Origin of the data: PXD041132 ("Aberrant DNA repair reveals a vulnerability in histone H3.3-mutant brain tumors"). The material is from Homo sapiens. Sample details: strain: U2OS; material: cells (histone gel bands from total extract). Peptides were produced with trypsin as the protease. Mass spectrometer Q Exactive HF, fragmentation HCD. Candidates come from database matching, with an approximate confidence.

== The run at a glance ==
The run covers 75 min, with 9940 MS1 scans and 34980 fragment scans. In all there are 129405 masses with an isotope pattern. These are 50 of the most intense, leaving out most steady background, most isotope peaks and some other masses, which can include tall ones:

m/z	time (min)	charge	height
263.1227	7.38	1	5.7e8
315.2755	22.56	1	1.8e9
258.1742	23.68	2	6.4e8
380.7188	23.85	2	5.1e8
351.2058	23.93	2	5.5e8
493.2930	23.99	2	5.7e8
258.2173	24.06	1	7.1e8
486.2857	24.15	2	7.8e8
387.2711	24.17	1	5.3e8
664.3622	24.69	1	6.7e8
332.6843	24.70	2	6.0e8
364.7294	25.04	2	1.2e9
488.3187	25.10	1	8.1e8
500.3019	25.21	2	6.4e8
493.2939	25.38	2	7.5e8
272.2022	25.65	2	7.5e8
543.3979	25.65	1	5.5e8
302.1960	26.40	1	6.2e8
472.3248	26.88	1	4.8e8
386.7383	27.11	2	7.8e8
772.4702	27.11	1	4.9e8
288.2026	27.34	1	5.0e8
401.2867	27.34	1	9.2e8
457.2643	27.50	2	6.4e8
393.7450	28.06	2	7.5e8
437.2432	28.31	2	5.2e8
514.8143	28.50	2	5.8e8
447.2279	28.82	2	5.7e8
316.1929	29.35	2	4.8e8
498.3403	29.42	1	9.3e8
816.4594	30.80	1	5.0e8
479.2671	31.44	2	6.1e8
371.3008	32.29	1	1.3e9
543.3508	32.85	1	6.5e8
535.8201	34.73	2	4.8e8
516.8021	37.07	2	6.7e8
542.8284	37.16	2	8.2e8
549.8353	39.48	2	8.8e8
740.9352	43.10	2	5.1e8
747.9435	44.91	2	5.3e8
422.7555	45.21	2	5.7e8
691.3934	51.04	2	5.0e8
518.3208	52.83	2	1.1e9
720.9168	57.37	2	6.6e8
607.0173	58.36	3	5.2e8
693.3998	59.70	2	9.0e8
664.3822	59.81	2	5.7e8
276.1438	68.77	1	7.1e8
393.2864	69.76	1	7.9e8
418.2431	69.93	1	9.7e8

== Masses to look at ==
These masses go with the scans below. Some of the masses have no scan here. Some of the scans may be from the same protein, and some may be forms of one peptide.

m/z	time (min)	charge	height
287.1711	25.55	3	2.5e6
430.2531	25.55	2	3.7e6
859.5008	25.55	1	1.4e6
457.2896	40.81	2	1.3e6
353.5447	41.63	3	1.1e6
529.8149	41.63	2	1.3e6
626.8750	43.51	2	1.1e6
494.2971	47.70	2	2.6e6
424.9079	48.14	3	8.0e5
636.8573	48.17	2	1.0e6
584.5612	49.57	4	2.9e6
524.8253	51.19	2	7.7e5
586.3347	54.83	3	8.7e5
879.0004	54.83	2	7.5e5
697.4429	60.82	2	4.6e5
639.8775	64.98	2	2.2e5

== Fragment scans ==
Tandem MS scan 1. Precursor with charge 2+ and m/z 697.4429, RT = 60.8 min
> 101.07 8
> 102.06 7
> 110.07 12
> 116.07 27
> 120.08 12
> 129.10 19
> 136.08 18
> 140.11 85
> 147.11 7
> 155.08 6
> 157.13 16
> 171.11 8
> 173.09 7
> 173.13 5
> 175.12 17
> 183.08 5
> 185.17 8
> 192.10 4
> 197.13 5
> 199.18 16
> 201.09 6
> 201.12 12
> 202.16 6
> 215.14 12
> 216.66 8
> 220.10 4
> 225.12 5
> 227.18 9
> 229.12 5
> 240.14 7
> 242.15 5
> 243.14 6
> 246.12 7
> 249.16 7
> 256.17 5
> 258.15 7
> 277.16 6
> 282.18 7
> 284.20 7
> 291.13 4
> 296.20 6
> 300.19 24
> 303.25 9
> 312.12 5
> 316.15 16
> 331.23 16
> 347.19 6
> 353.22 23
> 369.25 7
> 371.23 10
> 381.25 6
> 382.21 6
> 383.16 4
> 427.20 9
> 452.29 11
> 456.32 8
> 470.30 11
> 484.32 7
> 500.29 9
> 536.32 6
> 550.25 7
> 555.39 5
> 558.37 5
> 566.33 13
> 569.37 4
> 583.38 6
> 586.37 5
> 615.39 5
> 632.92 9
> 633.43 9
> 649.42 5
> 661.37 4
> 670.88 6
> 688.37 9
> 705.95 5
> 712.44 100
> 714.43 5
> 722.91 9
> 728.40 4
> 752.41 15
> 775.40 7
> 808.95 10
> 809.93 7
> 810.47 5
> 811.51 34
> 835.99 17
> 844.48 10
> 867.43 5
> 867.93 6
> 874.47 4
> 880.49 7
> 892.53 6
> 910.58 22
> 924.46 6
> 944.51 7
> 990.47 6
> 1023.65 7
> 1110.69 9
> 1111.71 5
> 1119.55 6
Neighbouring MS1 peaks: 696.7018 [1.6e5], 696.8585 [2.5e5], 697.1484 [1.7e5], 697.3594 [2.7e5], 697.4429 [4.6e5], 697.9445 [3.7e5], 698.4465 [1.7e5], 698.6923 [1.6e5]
Interpretation: LGLSLVVPGGGIK[Propionyl]K - 90%
Matched peaks: 129.10 y1-H2O; 147.11 y1; 171.11 b2; 240.14 internal GLS-H2O; 258.15 internal GLS; 282.18 internal SLV-H2O; 284.20 b3; 296.20 internal VVP; 300.19 internal SLV; 331.23 y2; 353.22 b4-H2O; 371.23 b4; 382.21 internal PGGGI; 456.32 a5; 484.32 b5; 555.39 a6; 558.37 y5; 566.33 internal PGGGIK[Propionyl]; 583.38 b6; 615.39 y6; 712.44 y7; 811.51 y8; 910.58 y9; 1023.65 y10; 1110.69 y11

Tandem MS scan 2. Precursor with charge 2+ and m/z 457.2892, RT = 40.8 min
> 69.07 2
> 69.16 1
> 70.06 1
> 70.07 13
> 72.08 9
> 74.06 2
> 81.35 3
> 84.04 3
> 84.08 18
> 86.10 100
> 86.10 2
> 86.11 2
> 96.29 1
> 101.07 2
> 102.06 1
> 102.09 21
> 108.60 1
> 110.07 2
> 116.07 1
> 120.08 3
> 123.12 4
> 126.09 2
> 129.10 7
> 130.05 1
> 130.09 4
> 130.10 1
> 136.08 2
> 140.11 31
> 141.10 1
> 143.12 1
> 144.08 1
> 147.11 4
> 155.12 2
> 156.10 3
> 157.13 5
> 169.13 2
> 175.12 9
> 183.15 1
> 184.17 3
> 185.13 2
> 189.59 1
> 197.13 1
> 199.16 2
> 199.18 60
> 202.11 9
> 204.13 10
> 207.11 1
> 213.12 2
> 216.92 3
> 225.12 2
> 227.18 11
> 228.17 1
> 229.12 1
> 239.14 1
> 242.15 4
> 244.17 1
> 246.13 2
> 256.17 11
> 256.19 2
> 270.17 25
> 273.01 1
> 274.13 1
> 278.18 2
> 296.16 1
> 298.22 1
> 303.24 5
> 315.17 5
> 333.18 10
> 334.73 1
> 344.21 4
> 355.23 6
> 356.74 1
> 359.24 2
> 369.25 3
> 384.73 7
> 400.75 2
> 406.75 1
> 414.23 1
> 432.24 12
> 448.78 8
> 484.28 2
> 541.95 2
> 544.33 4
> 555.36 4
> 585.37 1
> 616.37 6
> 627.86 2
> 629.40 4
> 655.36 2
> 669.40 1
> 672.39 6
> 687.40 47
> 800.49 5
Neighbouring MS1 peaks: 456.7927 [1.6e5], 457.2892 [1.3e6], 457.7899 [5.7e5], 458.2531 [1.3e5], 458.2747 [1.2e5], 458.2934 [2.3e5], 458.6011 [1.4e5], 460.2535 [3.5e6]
Interpretation: LIAK[Propionyl]VEGK - 90%
Matched peaks: 72.08 Imm-V; 84.04 Imm-E-H2O; 84.08 Imm-K-NH3; 86.10 Imm-L/I; 102.06 Imm-E; 129.10 y1-H2O; 130.09 y1-NH3; 147.11 y1; 157.13 internal IA-CO; 185.13 internal IA; 199.18 a2; 204.13 y2; 227.18 b2; 256.17 internal AK[Propionyl]; 298.22 b3; 315.17 y3-H2O; 333.18 y3; 344.21 y6++; 355.23 internal AK[Propionyl]V; 369.25 internal IAK[Propionyl]; 400.75 y7++; 414.23 y4-H2O; 432.24 y4; 448.78 p-NH3++; 484.28 internal AK[Propionyl]VE; 616.37 y5; 669.40 y6-H2O; 687.40 y6; 800.49 y7

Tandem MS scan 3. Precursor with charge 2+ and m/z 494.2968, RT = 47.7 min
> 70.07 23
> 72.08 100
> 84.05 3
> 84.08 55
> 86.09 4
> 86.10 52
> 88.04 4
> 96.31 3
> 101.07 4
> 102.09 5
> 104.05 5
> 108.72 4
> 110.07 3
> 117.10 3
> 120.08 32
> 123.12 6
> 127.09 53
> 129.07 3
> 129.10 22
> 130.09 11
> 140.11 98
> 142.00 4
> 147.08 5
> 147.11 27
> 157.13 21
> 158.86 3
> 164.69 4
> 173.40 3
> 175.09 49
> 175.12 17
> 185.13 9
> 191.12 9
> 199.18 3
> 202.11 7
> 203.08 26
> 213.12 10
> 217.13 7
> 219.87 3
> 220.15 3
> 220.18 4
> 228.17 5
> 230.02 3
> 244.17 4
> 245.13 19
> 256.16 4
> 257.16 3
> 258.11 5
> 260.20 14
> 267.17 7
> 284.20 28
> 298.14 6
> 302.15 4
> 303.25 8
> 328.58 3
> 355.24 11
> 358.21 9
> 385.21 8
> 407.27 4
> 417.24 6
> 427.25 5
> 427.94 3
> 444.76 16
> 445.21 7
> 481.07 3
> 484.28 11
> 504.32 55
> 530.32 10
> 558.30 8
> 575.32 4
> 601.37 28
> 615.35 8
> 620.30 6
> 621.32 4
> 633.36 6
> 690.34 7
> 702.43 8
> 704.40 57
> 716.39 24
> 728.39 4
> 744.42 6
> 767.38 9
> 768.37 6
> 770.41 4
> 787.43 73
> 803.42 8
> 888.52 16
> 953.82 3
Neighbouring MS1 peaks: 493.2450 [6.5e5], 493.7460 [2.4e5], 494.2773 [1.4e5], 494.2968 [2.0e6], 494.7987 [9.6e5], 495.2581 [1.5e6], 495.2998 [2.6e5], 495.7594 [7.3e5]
Interpretation: VK[Propionyl]AEPFIK - 90%
Matched peaks: 70.07 Imm-P; 72.08 Imm-V; 84.05 Imm-E-H2O; 84.08 Imm-K-NH3; 86.10 Imm-L/I; 120.08 Imm-F; 129.10 y1-H2O; 130.09 y1-NH3; 147.11 y1; 260.20 y2; 267.17 b2-NH3; 284.20 b2; 298.14 internal AEP; 355.24 b3; 358.21 internal PFI; 385.21 internal K[Propionyl]AE; 407.27 y3; 444.76 y7++; 445.21 internal AEPF; 484.28 b4; 504.32 y4; 615.35 y5-H2O; 633.36 y5; 704.40 y6; 728.39 b6; 888.52 y7

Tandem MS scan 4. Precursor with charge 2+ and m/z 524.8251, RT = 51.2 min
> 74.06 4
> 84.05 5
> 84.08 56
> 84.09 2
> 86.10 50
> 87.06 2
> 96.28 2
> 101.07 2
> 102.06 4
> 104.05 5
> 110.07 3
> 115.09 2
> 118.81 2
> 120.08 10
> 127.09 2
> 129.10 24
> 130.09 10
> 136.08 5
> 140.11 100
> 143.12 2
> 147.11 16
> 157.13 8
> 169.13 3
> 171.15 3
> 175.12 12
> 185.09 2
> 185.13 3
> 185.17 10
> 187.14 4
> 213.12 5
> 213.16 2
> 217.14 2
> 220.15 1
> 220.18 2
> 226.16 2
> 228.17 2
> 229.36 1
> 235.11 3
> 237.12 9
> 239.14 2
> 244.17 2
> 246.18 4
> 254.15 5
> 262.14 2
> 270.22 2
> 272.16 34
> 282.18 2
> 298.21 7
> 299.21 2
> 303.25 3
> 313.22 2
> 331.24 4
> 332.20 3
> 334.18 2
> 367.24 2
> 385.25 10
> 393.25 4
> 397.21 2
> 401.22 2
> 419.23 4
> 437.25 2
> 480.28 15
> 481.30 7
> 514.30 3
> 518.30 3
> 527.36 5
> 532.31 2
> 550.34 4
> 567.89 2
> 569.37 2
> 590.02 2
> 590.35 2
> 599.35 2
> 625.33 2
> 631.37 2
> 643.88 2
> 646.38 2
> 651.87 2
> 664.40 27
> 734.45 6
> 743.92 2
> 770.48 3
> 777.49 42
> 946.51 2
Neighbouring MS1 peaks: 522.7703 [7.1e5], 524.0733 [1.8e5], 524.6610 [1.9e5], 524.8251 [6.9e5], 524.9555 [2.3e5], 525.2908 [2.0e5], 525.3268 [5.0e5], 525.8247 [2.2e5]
Interpretation: SK[Propionyl]IK[Propionyl]SFVK - 90%
Matched peaks: 84.08 Imm-K-NH3; 86.10 Imm-L/I; 120.08 Imm-F; 129.10 y1-H2O; 130.09 y1-NH3; 147.11 y1; 228.17 y2-H2O; 244.17 a2; 246.18 y2; 254.15 b2-H2O; 272.16 b2; 334.18 internal SFV; 367.24 b3-H2O; 385.25 b3; 393.25 y3; 419.23 internal K[Propionyl]SF; 480.28 y4; 481.30 y7++; 518.30 internal K[Propionyl]SFV; 532.31 internal IK[Propionyl]SF; 569.37 b4; 646.38 y5-H2O; 664.40 y5; 777.49 y6

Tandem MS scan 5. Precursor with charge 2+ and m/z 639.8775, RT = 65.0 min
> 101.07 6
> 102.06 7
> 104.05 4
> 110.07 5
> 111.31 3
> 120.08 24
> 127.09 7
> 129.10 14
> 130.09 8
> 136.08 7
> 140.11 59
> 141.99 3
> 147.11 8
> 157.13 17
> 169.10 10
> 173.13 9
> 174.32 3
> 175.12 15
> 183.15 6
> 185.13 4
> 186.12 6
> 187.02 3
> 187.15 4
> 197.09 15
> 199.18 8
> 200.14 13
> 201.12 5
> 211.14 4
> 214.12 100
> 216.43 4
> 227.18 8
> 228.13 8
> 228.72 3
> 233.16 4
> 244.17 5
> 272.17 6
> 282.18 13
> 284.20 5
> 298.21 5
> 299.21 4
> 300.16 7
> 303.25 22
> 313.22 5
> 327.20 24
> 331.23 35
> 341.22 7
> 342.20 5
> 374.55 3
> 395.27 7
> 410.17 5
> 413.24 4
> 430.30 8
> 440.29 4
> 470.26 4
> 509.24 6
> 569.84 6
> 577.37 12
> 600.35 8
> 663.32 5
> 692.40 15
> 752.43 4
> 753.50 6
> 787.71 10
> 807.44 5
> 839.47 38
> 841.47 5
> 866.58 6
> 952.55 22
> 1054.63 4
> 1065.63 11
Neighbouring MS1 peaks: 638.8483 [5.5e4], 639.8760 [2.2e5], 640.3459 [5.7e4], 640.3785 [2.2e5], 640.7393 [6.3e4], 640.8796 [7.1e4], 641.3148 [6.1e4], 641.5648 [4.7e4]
Interpretation: VNILFDFVK[Propionyl]K - 90%
Matched peaks: 120.08 Imm-F; 129.10 y1-H2O; 130.09 y1-NH3; 147.11 y1; 186.12 a2; 197.09 b2-NH3; 199.18 internal IL-CO; 200.14 internal NI-CO; 214.12 b2; 227.18 internal IL; 228.13 internal NI; 284.20 internal VK[Propionyl]; 299.21 a3; 313.22 y2-H2O; 327.20 b3; 331.23 y2; 341.22 internal NIL; 410.17 internal FDF; 430.30 y3; 440.29 b4; 509.24 internal FDFV; 577.37 y4; 692.40 y5; 839.47 y6; 952.55 y7; 1065.63 y8

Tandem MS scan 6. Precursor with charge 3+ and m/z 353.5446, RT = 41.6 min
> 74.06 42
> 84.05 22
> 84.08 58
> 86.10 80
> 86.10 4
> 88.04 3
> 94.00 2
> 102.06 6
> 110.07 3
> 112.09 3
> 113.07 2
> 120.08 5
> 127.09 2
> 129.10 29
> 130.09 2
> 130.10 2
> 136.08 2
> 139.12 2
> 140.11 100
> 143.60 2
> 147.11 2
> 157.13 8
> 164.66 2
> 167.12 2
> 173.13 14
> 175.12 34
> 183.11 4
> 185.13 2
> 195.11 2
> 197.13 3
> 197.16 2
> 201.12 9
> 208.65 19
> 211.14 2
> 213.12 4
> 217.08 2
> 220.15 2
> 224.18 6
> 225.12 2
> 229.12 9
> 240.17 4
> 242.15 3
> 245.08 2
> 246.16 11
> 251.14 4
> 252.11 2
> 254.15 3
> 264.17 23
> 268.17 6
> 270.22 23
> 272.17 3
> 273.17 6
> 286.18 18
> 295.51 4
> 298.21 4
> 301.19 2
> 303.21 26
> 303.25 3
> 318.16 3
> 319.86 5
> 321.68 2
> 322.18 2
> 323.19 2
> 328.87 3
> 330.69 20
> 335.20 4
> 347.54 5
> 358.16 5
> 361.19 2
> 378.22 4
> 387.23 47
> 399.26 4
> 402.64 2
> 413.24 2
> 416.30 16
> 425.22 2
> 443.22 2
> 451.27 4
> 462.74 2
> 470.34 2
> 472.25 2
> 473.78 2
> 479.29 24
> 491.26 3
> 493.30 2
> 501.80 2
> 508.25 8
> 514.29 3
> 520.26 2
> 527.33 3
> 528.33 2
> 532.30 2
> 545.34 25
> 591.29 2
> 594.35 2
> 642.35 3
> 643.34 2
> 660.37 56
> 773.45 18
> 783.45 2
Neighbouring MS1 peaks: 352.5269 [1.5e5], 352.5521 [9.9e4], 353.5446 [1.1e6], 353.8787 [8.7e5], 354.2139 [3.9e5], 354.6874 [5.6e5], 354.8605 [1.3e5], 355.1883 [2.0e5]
Interpretation: TK[Propionyl]LDELKR - 90%
Matched peaks: 74.06 a1; 84.05 Imm-E-H2O; 84.08 Imm-K-NH3; 86.10 Imm-L/I; 88.04 Imm-D; 102.06 Imm-E; 112.09 Imm-R-NH3; 143.60 y2-NH3++; 175.12 y1; 201.12 internal LD-CO; 208.65 y3++; 217.08 internal DE-CO; 229.12 internal LD; 245.08 internal DE; 264.17 y4-H2O++; 268.17 b2-H2O; 270.22 internal K[Propionyl]L-CO; 273.17 y4++; 286.18 b2; 298.21 internal K[Propionyl]L; 303.21 y2; 319.86 y7+++; 321.68 y5-H2O++; 322.18 y5-NH3++; 330.69 y5++; 347.54 p-H2O+++; 358.16 internal LDE; 378.22 y6-H2O++; 387.23 y6++; 399.26 b3; 413.24 internal K[Propionyl]LD; 416.30 y3; 479.29 y7++; 514.29 b4; 527.33 y4-H2O; 545.34 y4; 642.35 y5-H2O; 660.37 y5; 773.45 y6

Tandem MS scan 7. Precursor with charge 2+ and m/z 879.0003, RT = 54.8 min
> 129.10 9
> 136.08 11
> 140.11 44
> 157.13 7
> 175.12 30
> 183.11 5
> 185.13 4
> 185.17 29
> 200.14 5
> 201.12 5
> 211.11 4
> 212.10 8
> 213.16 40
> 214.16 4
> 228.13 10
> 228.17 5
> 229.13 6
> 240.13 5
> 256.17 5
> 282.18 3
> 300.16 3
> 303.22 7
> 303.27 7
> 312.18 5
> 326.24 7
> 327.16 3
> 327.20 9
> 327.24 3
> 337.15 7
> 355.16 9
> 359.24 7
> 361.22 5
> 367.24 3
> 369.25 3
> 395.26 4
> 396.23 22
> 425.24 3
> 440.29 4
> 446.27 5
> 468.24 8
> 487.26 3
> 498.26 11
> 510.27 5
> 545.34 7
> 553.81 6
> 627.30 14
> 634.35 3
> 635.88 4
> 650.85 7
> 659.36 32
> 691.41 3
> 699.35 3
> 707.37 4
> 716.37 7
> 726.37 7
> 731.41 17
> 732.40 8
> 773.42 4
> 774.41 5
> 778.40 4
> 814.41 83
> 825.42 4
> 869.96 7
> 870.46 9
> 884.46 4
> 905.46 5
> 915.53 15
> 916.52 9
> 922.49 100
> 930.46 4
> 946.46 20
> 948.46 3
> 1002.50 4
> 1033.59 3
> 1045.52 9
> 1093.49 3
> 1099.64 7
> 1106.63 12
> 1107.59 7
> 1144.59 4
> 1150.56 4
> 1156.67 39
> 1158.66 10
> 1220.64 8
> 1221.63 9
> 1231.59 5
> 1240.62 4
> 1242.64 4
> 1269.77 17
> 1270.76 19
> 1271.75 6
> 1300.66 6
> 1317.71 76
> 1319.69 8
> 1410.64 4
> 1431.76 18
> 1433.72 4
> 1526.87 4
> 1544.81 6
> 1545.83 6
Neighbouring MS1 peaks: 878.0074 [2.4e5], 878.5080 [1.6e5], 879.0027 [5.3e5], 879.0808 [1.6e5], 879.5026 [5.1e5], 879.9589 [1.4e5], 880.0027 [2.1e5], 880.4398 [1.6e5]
Interpretation: IVLNPNK[Propionyl]PVVEWHR - 90%
Matched peaks: 175.12 y1; 185.17 a2; 200.14 internal LN-CO; 212.10 internal NP; 213.16 b2; 228.13 internal LN; 282.18 internal K[Propionyl]P; 312.18 y2; 326.24 b3; 327.20 internal VLN; 396.23 internal PNK[Propionyl]; 425.24 internal PVVE; 440.29 b4; 498.26 y3; 510.27 internal NPNK[Propionyl]; 553.81 y8++; 627.30 y4; 634.35 b6-NH3; 650.85 y10-NH3++; 659.36 y10++; 707.37 y11-H2O++; 716.37 y11++; 726.37 y5; 825.42 y6; 905.46 y7-NH3; 915.53 b8-NH3; 922.49 y7; 1106.63 y8; 1220.64 y9; 1221.63 y9 13C; 1300.66 y10-NH3; 1317.71 y10; 1431.76 y11; 1544.81 y12

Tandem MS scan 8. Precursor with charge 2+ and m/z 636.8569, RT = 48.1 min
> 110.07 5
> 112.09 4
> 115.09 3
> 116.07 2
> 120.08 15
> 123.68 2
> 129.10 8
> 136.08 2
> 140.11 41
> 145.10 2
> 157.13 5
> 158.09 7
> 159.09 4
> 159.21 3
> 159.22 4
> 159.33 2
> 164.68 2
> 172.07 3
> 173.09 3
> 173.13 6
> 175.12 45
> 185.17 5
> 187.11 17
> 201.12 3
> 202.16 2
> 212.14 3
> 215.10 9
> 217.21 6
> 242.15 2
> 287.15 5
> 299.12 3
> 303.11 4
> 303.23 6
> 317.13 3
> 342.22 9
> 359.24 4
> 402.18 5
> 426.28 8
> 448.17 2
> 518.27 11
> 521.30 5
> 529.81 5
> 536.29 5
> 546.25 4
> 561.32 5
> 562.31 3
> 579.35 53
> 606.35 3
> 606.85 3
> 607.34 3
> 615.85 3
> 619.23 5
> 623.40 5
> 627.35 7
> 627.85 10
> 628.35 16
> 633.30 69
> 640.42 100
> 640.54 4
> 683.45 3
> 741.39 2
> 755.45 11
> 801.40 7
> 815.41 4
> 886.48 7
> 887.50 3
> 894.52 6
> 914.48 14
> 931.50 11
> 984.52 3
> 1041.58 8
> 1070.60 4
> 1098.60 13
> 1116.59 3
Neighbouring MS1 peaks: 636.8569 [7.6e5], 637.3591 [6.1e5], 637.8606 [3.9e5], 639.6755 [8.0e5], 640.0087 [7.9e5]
Interpretation: DVFRDPALK[Propionyl]R - 90%
Matched peaks: 112.09 Imm-R-NH3; 120.08 Imm-F; 158.09 y1-NH3; 175.12 y1; 187.11 a2; 215.10 b2; 342.22 y2-NH3; 359.24 y2; 518.27 b4; 521.30 y8-NH3++; 529.81 y8++; 579.35 y9++; 627.85 p-H2O++; 628.35 p-NH3++; 633.30 b5; 640.42 y5; 755.45 y6; 801.40 b7; 886.48 a8; 894.52 y7-NH3; 914.48 b8; 1041.58 y8-NH3; 1070.60 a9; 1098.60 b9

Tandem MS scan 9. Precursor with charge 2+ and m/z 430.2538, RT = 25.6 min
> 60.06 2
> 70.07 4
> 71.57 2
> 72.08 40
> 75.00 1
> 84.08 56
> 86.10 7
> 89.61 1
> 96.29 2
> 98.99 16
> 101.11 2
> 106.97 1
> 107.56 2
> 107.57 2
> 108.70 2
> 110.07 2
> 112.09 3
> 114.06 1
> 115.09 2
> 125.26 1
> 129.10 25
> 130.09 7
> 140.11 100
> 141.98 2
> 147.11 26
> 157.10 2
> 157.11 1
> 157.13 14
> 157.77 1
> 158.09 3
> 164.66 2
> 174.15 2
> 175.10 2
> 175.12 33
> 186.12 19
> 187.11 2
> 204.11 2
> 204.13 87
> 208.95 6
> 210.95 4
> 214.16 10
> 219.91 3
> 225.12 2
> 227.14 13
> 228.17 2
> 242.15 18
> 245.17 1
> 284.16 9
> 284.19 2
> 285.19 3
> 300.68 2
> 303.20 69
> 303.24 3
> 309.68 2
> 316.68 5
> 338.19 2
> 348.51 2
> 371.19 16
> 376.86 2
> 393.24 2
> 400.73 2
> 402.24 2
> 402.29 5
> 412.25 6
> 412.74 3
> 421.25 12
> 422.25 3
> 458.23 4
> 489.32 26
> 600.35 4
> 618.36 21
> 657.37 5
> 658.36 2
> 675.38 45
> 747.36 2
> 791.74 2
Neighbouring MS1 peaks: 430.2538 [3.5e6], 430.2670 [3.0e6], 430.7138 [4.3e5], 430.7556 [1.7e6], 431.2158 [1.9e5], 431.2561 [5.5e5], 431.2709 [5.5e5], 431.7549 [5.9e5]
Interpretation: K[Propionyl]GESVKR - 85%
Matched peaks: 72.08 Imm-V; 84.08 Imm-K-NH3; 101.11 Imm-K; 112.09 Imm-R-NH3; 157.13 a1; 158.09 y1-NH3; 175.12 y1; 214.16 a2; 225.12 b2-NH3; 242.15 b2; 300.68 y5-H2O++; 309.68 y5++; 338.19 y6++; 371.19 b3; 402.29 y3; 421.25 p-H2O++; 458.23 b4; 489.32 y4; 600.35 y5-H2O; 618.36 y5; 657.37 y6-H2O; 658.36 y6-NH3; 675.38 y6

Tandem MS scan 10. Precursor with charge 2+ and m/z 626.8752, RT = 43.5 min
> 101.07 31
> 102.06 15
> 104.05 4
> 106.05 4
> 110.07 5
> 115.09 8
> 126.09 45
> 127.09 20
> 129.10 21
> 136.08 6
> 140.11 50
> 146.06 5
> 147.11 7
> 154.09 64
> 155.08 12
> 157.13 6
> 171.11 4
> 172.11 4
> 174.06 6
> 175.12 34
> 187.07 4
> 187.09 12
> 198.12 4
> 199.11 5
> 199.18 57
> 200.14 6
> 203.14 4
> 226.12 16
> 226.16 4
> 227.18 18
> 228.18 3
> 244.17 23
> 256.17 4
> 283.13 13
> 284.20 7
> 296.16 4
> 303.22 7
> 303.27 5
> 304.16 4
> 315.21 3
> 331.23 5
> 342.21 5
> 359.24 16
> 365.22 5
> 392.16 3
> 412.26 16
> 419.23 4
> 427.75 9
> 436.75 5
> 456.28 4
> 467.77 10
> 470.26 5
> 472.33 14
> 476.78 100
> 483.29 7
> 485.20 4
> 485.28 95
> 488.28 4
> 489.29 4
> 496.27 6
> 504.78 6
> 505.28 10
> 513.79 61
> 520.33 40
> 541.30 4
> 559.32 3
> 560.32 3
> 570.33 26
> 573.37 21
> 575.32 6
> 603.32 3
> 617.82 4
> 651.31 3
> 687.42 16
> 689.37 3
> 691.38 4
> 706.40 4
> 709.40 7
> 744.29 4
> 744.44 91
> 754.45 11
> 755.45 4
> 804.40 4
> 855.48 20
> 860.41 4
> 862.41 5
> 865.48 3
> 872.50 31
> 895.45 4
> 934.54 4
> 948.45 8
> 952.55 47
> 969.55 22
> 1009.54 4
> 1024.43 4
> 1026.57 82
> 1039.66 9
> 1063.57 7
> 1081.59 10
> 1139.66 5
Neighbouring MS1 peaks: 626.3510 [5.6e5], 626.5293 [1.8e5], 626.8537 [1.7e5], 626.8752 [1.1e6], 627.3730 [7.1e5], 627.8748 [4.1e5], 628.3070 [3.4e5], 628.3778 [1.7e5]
Interpretation: ILGPQGNTIK[Propionyl]R - 90%
Matched peaks: 101.07 Imm-Q; 127.09 internal GP-CO; 155.08 internal GP; 171.11 internal LG; 175.12 y1; 198.12 internal PQ-CO; 199.18 a2; 226.12 internal PQ; 227.18 b2; 284.20 b3; 342.21 y2-NH3; 359.24 y2; 427.75 y7-H2O++; 436.75 y7++; 472.33 y3; 485.28 y8++; 504.78 y9-H2O++; 505.28 y9-NH3++; 513.79 y9++; 570.33 y10++; 573.37 y4; 687.42 y5; 744.44 y6; 872.50 y7; 969.55 y8; 1009.54 y9-NH3; 1026.57 y9; 1139.66 y10

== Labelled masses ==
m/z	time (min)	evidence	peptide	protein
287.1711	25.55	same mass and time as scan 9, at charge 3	K[Propionyl]GESVKR	PCBP1
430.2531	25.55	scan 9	K[Propionyl]GESVKR	PCBP1
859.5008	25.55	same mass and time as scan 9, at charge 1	K[Propionyl]GESVKR	PCBP1
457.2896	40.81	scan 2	LIAK[Propionyl]VEGK	EIF5
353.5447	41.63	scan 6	TK[Propionyl]LDELKR	NUCB2 (or a close relative)
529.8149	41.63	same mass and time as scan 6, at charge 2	TK[Propionyl]LDELKR	NUCB2 (or a close relative)
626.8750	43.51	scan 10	ILGPQGNTIK[Propionyl]R	KHDRBS1
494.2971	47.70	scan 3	VK[Propionyl]AEPFIK	EIF5
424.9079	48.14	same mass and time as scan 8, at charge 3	DVFRDPALK[Propionyl]R	RPL27
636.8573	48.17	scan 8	DVFRDPALK[Propionyl]R	RPL27
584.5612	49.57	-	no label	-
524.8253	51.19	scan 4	SK[Propionyl]IK[Propionyl]SFVK	RPL27
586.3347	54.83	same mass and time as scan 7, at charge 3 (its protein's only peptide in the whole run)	IVLNPNK[Propionyl]PVVEWHR	ADPGK (rests on one peptide)
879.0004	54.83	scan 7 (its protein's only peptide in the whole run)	IVLNPNK[Propionyl]PVVEWHR	ADPGK (rests on one peptide)
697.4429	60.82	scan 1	LGLSLVVPGGGIK[Propionyl]K	NAPG
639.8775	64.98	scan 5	VNILFDFVK[Propionyl]K	EIF5

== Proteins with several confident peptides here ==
- Scans 2, 3 and 5: 3 peptides of Eukaryotic translation initiation factor 5 (EIF5, P55010). These scans cover residues 21-28, 240-249 and 373-380 of its 431 residues.
- Scans 4 and 8: 2 peptides of Large ribosomal subunit protein eL27 (RPL27, P61353). These scans cover residues 66-73 and 99-108 of its 136 residues.